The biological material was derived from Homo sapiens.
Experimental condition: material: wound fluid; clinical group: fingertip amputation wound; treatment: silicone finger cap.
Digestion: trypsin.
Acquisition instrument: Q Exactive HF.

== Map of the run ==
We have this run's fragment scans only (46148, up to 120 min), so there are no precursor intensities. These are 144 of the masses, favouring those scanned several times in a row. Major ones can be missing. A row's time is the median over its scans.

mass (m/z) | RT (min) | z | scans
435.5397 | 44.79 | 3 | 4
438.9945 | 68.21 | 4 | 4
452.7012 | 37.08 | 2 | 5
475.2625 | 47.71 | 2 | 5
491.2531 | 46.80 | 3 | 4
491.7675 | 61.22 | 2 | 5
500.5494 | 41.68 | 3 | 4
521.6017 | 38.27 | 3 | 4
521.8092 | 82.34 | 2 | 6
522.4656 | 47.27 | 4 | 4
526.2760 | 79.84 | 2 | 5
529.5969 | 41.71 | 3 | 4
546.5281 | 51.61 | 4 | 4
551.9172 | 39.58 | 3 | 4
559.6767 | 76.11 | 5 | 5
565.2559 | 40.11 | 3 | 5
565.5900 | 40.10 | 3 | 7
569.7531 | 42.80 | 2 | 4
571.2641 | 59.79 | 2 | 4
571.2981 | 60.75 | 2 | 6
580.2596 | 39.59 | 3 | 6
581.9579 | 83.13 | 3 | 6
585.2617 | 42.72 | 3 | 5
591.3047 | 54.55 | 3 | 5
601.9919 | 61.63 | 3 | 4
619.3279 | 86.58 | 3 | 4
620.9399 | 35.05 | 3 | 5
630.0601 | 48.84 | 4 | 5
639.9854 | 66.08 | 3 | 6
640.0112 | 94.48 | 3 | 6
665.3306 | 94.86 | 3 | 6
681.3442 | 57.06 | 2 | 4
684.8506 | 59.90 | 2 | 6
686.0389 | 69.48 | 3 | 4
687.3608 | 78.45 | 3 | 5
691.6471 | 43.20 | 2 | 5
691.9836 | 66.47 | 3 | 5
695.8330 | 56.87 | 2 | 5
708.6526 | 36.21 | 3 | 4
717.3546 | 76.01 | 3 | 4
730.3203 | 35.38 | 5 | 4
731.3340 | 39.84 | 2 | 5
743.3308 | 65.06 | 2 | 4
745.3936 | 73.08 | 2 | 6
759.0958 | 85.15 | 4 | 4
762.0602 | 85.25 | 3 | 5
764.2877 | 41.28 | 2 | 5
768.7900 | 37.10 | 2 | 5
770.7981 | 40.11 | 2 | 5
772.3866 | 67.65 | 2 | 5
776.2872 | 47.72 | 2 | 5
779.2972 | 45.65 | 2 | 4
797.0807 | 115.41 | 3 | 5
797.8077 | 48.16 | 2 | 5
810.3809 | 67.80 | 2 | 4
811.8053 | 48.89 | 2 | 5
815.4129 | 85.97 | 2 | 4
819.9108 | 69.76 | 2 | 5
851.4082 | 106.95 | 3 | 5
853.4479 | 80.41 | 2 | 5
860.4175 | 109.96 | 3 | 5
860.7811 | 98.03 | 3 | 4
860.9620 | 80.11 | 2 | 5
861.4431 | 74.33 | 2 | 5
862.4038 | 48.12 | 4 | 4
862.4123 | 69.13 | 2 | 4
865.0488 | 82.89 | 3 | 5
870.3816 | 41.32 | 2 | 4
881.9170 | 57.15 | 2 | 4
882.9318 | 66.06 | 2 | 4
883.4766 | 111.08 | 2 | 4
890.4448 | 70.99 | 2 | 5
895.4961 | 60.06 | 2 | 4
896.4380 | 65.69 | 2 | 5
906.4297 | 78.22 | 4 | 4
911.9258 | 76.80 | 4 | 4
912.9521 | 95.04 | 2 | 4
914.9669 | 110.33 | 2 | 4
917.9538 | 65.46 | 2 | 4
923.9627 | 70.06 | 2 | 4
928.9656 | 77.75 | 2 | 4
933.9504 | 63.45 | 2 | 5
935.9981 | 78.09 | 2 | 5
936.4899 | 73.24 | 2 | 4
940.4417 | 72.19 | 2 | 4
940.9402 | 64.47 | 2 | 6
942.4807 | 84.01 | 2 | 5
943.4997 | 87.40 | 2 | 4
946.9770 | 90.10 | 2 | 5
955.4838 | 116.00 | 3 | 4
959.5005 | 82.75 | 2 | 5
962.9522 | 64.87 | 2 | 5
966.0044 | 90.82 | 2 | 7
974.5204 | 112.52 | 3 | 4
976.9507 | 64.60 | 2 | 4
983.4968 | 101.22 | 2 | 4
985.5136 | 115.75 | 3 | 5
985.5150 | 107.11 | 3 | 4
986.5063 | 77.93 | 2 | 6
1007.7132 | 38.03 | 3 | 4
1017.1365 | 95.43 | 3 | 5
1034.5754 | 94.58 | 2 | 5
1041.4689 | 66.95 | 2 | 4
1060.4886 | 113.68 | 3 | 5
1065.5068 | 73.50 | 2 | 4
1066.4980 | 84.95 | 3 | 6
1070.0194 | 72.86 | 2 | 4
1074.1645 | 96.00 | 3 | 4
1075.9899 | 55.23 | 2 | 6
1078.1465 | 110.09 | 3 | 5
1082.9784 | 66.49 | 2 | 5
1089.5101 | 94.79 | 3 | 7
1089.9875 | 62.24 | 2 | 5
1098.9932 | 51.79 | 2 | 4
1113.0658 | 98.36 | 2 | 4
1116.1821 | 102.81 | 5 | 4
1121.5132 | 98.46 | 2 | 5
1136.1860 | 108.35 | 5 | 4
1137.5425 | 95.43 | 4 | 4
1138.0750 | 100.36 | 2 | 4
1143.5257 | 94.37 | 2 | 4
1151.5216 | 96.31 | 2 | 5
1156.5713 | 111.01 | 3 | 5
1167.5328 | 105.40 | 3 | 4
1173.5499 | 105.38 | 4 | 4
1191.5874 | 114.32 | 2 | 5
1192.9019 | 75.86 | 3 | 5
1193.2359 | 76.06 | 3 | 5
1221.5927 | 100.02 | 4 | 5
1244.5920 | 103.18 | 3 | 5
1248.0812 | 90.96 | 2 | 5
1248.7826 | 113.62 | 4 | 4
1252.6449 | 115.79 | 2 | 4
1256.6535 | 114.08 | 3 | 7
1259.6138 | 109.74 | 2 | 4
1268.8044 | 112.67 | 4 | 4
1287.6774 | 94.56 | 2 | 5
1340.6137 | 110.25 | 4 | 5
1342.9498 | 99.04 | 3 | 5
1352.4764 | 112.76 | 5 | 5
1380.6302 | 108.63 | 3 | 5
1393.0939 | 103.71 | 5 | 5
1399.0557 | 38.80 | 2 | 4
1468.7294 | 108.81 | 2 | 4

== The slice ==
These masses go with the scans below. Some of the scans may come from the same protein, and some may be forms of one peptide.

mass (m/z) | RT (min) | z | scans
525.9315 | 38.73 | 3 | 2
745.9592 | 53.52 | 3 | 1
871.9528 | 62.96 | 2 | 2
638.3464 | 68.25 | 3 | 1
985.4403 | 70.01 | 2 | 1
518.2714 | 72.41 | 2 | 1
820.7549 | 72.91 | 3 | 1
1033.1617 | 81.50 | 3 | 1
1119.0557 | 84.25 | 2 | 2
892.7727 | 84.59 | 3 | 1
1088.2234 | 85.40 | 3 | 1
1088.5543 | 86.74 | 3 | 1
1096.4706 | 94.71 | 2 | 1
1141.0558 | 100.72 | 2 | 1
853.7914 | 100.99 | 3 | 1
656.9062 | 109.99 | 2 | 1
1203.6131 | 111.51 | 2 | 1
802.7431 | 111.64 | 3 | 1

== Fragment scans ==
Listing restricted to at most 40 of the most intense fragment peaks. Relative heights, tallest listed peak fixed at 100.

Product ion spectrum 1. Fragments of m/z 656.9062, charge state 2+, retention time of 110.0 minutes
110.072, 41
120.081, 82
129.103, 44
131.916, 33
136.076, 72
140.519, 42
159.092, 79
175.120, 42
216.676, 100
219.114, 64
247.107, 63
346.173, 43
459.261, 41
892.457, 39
Explained peaks: 247.11 is b2, 346.17 is b3, 459.26 is b4, 219.11 is a2, 136.08 is Imm-Y, 159.09 is Imm-W
Top candidate: [Delta:H(2)C(2)]-GYVIIKPLVWV, probability 0.40; else anything else, probability 0.60
Source protein: Serum amyloid P-component (APCS, P02743), if the peptide is right

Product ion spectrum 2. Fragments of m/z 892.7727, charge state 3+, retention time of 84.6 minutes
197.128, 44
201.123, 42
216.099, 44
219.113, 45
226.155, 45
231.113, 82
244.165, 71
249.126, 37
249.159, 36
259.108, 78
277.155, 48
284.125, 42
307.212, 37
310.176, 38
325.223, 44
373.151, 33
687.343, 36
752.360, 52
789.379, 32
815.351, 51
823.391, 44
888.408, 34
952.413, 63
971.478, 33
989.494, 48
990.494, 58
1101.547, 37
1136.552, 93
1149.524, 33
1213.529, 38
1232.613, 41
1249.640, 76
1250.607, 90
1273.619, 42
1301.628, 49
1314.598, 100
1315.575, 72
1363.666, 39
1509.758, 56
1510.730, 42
Explained peaks: 310.18 is y2, 815.35 is y6, 952.41 is y7, 1213.53 is y9, 1314.60 is y10, 226.16 is b2, 325.22 is b3, 789.38 is b7, 989.49 is b9, 1136.55 is b10, 1249.64 is b11, 1149.52 is y9-CH4SO, 1363.67 is y11-CH4SO, 307.21 is b3-H2O, 971.48 is b9-H2O, 1232.61 is b11-NH3, 1101.55 is b19-H2O²⁺, 990.49 is b9 13C
Top candidate: KPVEGYDISFLITNFHTEQM[Oxidation]YK, probability 0.99
Source protein: Actin-related protein 2/3 complex subunit 4 (ARPC4, P59998)

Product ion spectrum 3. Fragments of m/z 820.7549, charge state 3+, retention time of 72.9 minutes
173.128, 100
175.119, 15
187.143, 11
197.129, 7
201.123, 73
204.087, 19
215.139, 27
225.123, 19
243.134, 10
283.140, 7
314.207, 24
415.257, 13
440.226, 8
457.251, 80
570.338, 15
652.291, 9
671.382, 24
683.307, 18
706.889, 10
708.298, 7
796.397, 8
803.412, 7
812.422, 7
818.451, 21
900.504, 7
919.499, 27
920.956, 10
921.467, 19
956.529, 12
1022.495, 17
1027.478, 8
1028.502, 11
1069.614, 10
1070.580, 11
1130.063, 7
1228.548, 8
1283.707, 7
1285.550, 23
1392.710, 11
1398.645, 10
Explained peaks: nothing assigned
Top candidate: no peptide assigned

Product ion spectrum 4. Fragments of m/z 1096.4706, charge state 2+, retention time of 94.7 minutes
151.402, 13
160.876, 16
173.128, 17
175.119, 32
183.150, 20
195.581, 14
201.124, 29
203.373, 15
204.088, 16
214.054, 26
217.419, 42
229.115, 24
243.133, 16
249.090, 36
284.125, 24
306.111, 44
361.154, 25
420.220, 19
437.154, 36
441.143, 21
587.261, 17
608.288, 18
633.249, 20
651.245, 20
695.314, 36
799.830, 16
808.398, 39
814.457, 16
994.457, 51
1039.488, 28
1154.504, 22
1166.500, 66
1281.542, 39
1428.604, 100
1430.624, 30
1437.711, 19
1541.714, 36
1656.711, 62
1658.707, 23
Explained peaks: 175.12 is y1, 420.22 is y4, 608.29 is y6, 695.31 is y7, 808.40 is y8, 994.46 is y10, 1166.50 is y12, 1281.54 is y13, 1428.60 is y14, 1541.71 is y15, 1656.71 is y16, 249.09 is b2, 306.11 is b3, 437.15 is b4, 651.25 is b6, 633.25 is b6-H2O, 173.13 is int(LS-CO), 201.12 is int(LS)
Top candidate: TM[Oxidation]GMVDIFN[Deamidated]GDADLSGMTGSR, probability 0.98
Source protein: Serpin B3 (SERPINB3, P29508)

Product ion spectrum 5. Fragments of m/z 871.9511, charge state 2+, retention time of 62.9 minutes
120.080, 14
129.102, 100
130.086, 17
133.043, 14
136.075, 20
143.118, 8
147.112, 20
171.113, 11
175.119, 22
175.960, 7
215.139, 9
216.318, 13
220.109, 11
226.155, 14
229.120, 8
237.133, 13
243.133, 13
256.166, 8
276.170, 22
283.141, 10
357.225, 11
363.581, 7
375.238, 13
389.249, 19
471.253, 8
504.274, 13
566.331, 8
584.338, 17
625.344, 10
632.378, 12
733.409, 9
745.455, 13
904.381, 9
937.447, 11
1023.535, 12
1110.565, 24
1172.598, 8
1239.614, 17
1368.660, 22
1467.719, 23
Explained peaks: 175.12 is y1, 389.25 is y3, 632.38 is y5, 745.46 is y6, 1023.54 is y8, 1110.57 is y9, 1368.66 is y11, 1467.72 is y12, 276.17 is b2, 375.24 is b3, 504.27 is b4, 1239.61 is b10, 357.23 is b3-H2O, 215.14 is int(TL), 120.08 is Imm-F, 136.08 is Imm-Y
Top candidate: FKVEESYDLKDTLR, probability 0.99
Source protein: Serpin B3 (SERPINB3, P29508)

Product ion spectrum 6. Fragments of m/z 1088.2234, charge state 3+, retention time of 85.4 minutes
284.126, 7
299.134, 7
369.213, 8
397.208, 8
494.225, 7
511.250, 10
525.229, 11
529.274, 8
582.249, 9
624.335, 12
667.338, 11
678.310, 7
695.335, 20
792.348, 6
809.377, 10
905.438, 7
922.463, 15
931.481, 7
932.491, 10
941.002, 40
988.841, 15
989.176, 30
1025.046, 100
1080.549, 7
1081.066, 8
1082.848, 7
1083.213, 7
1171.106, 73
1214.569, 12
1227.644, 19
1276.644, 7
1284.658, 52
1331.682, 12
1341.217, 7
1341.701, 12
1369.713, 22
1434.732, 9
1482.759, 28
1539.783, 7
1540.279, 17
Explained peaks: 941.00 is y17²⁺, 1025.05 is y19²⁺, 1171.11 is y21²⁺, 1227.64 is y22²⁺, 1284.66 is y23²⁺, 1341.22 is y24²⁺, 1369.71 is y25²⁺, 1482.76 is y27²⁺, 988.84 is y27³⁺, 1539.78 is y28²⁺, 299.13 is b3, 525.23 is b5, 582.25 is b6, 695.34 is b7, 809.38 is b8, 922.46 is b9, 1214.57 is b11, 932.49 is y8-NH3, 678.31 is b7-NH3, 792.35 is b8-NH3, 905.44 is b9-NH3, 667.34 is a7, 284.13 is int(PEG), 397.21 is int(PEGI), 511.25 is int(PEGIN), 624.34 is int(PEGINI), 989.18 is y27³⁺ 13C, 1540.28 is y28²⁺ 13C
Top candidate: SPNPEGINIYEPAPPTGPTQRPLETLGNFR, probability 0.85; else anything else, probability 0.15
Source protein: F-box only protein 50 (NCCRP1, Q6ZVX7)

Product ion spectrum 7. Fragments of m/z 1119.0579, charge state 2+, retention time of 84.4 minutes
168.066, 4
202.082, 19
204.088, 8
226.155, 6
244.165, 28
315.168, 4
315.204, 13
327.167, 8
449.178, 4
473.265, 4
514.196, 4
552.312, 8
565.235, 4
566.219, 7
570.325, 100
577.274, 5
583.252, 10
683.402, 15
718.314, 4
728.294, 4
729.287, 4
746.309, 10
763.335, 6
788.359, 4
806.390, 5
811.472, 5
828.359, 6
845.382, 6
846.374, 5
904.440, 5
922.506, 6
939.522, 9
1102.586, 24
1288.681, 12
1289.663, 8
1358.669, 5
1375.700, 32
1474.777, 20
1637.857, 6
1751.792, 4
Explained peaks: 244.17 is y2, 315.20 is y3, 473.27 is y5, 570.33 is y6, 683.40 is y7, 811.47 is y8, 939.52 is y9, 1102.59 is y10, 1288.68 is y11, 1375.70 is y12, 1474.78 is y13, 1637.86 is y14, 202.08 is b2, 315.17 is b3, 763.34 is b7, 226.16 is y2-H2O, 552.31 is y6-H2O, 922.51 is y9-NH3, 1358.67 is y12-NH3, 583.25 is b6-NH3, 746.31 is b7-NH3, 845.38 is b8-NH3, 327.17 is int(PGTA), 449.18 is int(GNNY)
Top candidate: SNIGNNYVSWYQQLPGTAPK, probability 0.99
Source protein: Immunoglobulin lambda variable 1-51 (IGLV1-51, P01701)

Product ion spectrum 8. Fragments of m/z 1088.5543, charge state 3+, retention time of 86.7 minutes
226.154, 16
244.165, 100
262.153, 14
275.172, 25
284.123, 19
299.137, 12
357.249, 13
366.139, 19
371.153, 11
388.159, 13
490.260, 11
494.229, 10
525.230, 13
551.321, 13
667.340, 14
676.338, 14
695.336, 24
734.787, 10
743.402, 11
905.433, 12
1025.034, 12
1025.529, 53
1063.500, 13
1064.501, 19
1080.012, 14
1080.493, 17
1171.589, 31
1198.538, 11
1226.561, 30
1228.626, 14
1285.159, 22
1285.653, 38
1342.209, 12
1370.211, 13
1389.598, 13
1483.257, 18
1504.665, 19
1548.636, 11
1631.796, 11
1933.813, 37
Explained peaks: 494.23 is y4, 1025.53 is y19²⁺, 1171.59 is y21²⁺, 1285.16 is y23²⁺, 1370.21 is y25²⁺, 1483.26 is y27²⁺, 299.14 is b3, 525.23 is b5, 695.34 is b7, 905.43 is b9-NH3, 667.34 is a7, 284.12 is int(PEG), 1285.65 is y23²⁺ 13C
Top candidate: SPNPEGINIYEPAPPTGPTQRPLETLGN[Deamidated]FR, probability 0.45; else anything else, probability 0.55
Source protein: F-box only protein 50 (NCCRP1, Q6ZVX7), if the peptide is right

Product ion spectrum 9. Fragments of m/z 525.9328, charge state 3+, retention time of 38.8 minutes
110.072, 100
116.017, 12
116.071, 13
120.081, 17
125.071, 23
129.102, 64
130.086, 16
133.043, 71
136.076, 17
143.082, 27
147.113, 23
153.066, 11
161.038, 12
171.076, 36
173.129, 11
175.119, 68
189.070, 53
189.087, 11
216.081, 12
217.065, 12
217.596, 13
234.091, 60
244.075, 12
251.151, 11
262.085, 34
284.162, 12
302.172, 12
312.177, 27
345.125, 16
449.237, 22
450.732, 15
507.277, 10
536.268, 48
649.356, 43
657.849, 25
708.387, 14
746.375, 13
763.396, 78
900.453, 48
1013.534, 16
Explained peaks: 175.12 is y1, 312.18 is y2, 449.24 is y3, 536.27 is y4, 649.36 is y5, 763.40 is y6, 900.45 is y7, 450.73 is y7²⁺, 1013.53 is y8, 507.28 is y8²⁺, 657.85 is y11²⁺, 708.39 is y12²⁺, 262.09 is b2, 746.38 is y6-NH3, 244.08 is b2-H2O, 345.13 is b3-H2O, 133.04 is a1, 234.09 is a2, 171.08 is int(TS-H2O), 189.09 is int(TS), 251.15 is int(LH), 284.16 is int(TSI-H2O), 302.17 is int(TSI), 110.07 is Imm-H
Top candidate: C[Carbamidomethyl]TTSILHNLSHHR, probability 0.99
Source protein: Junction plakoglobin (JUP, P14923)

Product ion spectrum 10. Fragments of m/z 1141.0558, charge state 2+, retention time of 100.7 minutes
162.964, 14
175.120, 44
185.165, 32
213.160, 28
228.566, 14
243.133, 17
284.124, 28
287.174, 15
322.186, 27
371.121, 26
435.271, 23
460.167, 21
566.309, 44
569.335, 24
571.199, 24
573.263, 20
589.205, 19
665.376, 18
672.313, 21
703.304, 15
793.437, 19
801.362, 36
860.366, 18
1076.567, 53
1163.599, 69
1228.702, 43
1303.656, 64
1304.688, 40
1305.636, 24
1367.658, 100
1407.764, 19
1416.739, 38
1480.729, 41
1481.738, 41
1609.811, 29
Explained peaks: 175.12 is y1, 322.19 is y2, 435.27 is y3, 566.31 is y4, 665.38 is y5, 793.44 is y6, 1076.57 is y8, 1163.60 is y9, 1367.66 is y11, 1480.73 is y12, 213.16 is b2, 672.31 is b7, 801.36 is b8, 1303.66 is y11-CH4SO, 1416.74 is y12-CH4SO, 185.17 is a2, 243.13 is int(EI), 1481.74 is y12 13C
Top candidate: IVEGSDAEIGM[Oxidation]SPWQVMLFR, probability 0.99
Source protein: Prothrombin (F2, P00734)

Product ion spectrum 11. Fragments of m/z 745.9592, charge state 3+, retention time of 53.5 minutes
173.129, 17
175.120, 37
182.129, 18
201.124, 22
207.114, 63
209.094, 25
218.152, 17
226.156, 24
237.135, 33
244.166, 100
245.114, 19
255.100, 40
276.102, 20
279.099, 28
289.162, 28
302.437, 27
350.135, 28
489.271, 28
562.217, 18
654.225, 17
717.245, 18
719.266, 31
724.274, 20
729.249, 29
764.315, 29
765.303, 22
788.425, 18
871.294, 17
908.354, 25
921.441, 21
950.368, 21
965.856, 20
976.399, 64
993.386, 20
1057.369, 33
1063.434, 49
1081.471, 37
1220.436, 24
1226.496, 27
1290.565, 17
Explained peaks: 244.17 is y2, 489.27 is y5, 764.32 is y7, 976.40 is y9, 1063.43 is y10, 1226.50 is y11, 908.35 is y15²⁺, 965.86 is y16²⁺, 226.16 is y2-H2O, 350.14 is int(AYD)
Top candidate: AAYDYC[Carbamidomethyl]EHYSPDC[Carbamidomethyl]DSSAPK, probability 0.90
Source protein: Collagen alpha-1(XI) chain (COL11A1, P12107)

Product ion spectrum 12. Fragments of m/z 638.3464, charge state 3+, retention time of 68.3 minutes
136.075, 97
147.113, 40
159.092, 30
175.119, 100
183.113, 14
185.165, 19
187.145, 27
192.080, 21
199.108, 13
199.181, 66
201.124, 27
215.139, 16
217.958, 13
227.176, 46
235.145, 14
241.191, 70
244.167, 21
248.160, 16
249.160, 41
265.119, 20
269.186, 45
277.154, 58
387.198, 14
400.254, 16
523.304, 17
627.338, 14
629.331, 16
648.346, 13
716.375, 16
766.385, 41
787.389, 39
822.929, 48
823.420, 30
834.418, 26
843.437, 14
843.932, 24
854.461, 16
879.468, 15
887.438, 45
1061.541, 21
Explained peaks: 175.12 is y1, 387.20 is y3, 627.34 is y11²⁺, 766.39 is y13²⁺, 822.93 is y14²⁺, 879.47 is y15²⁺, 269.19 is b2, 241.19 is a2, 136.08 is Imm-Y
Top candidate: [Acetyl]-LLIYDNNKRPSGIPDR, probability 0.40; else anything else, probability 0.60
Source protein: Immunoglobulin lambda variable 1-51 (IGLV1-51, P01701), if the peptide is right

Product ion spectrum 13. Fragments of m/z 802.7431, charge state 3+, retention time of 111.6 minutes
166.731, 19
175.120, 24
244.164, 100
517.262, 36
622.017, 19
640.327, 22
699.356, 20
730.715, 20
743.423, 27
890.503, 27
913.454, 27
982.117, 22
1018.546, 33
Explained peaks: 244.16 is y2, 517.26 is y5, 743.42 is y7, 890.50 is y8, 1018.55 is y9, 699.36 is b6
Top candidate: ILDEEVFEGDIQQFLITGDPK, probability 0.90
Source protein: Collagen alpha-1(XI) chain (COL11A1, P12107)

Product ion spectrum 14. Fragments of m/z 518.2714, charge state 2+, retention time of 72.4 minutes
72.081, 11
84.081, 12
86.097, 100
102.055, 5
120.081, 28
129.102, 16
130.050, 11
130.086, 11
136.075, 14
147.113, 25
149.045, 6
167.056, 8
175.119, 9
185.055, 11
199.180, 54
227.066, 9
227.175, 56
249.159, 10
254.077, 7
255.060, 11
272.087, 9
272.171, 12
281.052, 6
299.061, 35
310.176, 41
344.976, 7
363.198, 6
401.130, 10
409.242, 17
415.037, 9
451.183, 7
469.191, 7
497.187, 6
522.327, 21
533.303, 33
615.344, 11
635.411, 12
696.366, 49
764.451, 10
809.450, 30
Explained peaks: 147.11 is y1, 310.18 is y2, 409.24 is y3, 522.33 is y4, 635.41 is y5, 764.45 is y6, 272.09 is b2, 401.13 is b3, 129.10 is y1-H2O, 130.09 is y1-NH3, 254.08 is b2-H2O, 255.06 is b2-NH3, 497.19 is b4-NH3, 130.05 is a1, 199.18 is int(LL-CO), 227.18 is int(LL), 72.08 is Imm-V, 84.08 is Imm-K-NH3, 86.10 is Imm-L/I, 102.06 is Imm-E, 136.08 is Imm-Y
Top candidate: [Acetyl]-DNELLVYK, probability 0.75; else anything else, probability 0.25
Source protein: Serum amyloid P-component (APCS, P02743), if the peptide is right

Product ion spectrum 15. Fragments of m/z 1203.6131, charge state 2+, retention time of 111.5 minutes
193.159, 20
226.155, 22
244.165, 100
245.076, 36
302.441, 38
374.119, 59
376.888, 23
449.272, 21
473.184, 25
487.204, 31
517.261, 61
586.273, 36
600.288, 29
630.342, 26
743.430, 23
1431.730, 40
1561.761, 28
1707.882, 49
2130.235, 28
Same neutral mass as scan 13, at another charge and at about the same time. Recurring here: that scan's y2, y5 and y7.
Explained peaks: 244.17 is y2, 517.26 is y5, 630.34 is y6, 743.43 is y7, 1431.73 is y13, 1707.88 is y15, 600.29 is b5, 226.16 is y2-H2O, 245.08 is int(DE), 374.12 is int(DEE), 473.18 is int(DEEV), 487.20 is int(LDEE)
Top candidate: ILDEEVFEGDIQQFLITGDPK, probability 0.90
Source protein: Collagen alpha-1(XI) chain (COL11A1, P12107)

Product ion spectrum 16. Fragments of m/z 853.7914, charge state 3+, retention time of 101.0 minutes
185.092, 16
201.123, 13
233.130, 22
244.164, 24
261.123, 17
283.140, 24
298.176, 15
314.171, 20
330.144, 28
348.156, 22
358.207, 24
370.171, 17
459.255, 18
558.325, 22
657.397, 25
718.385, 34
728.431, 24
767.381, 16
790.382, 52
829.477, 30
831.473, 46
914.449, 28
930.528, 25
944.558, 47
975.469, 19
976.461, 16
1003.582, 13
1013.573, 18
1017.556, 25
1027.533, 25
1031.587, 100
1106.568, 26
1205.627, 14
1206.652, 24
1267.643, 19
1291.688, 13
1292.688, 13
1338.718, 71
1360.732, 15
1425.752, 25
Explained peaks: nothing assigned
Top candidate: no reliable match

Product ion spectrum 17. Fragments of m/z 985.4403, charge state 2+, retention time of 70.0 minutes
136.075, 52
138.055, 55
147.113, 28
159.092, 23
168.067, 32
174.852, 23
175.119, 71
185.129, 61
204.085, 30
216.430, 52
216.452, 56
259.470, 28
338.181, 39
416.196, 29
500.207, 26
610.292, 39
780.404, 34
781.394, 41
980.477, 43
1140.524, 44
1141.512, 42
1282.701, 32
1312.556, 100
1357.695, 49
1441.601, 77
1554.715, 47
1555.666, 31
Explained peaks: 175.12 is y1, 338.18 is y2, 610.29 is y5, 780.40 is y7, 980.48 is y9, 1140.52 is y10, 1312.56 is y12, 1441.60 is y13, 185.13 is b2, 416.20 is b4, 136.08 is Imm-Y
Top candidate: LAAC[Carbamidomethyl]LEGN[Deamidated]C[Carbamidomethyl]AEGLGTNYR, probability 0.95
Source protein: Prothrombin (F2, P00734)

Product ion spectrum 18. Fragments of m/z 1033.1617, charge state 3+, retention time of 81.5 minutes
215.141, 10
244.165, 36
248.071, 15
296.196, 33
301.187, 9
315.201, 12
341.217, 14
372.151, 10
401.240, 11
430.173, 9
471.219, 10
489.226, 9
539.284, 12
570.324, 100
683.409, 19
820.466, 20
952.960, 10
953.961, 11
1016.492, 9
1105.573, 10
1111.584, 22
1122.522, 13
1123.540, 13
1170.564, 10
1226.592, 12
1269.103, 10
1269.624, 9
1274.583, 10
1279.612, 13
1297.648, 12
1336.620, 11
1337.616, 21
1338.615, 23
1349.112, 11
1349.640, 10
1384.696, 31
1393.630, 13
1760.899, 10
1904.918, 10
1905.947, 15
Explained peaks: nothing assigned
Top candidate: unassigned

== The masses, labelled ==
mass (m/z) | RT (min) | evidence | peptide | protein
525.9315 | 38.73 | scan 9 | C[Carbamidomethyl]TTSILHNLSHHR | JUP
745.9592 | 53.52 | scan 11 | AAYDYC[Carbamidomethyl]EHYSPDC[Carbamidomethyl]DSSAPK | COL11A1
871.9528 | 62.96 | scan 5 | FKVEESYDLKDTLR | SERPINB3
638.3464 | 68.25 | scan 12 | [Acetyl]-LLIYDNNKRPSGIPDR (only a guess) | IGLV1-51, if the peptide is right
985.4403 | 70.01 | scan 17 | LAAC[Carbamidomethyl]LEGN[Deamidated]C[Carbamidomethyl]AEGLGTNYR | F2
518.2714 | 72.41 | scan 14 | [Acetyl]-DNELLVYK (uncertain) | APCS, if the peptide is right
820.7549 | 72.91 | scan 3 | no label | -
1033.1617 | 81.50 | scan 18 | no label | -
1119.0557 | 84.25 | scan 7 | SNIGNNYVSWYQQLPGTAPK | IGLV1-51
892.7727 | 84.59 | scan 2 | KPVEGYDISFLITNFHTEQM[Oxidation]YK | ARPC4
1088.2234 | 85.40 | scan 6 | SPNPEGINIYEPAPPTGPTQRPLETLGNFR | NCCRP1
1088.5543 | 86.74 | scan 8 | SPNPEGINIYEPAPPTGPTQRPLETLGN[Deamidated]FR (only a guess) | NCCRP1, if the peptide is right
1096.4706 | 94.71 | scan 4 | TM[Oxidation]GMVDIFN[Deamidated]GDADLSGMTGSR | SERPINB3
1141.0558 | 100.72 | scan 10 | IVEGSDAEIGM[Oxidation]SPWQVMLFR | F2
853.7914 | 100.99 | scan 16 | no label | -
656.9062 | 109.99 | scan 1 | [Delta:H(2)C(2)]-GYVIIKPLVWV (only a guess) | APCS, if the peptide is right
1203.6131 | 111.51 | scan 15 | ILDEEVFEGDIQQFLITGDPK | COL11A1
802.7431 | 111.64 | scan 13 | ILDEEVFEGDIQQFLITGDPK | COL11A1

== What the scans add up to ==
- Scans 4 and 5: 2 peptides of Serpin B3 (SERPINB3, P29508). These scans cover residues 287-321 of its 390 residues.
- Scans 10 and 17: 2 peptides of Prothrombin (F2, P00734). These scans cover residues 100-117 and 364-383 of its 622 residues.
- Scans 11, 13 and 15: 2 peptides of Collagen alpha-1(XI) chain (COL11A1, P12107). These scans cover residues 210-249 of its 1806 residues.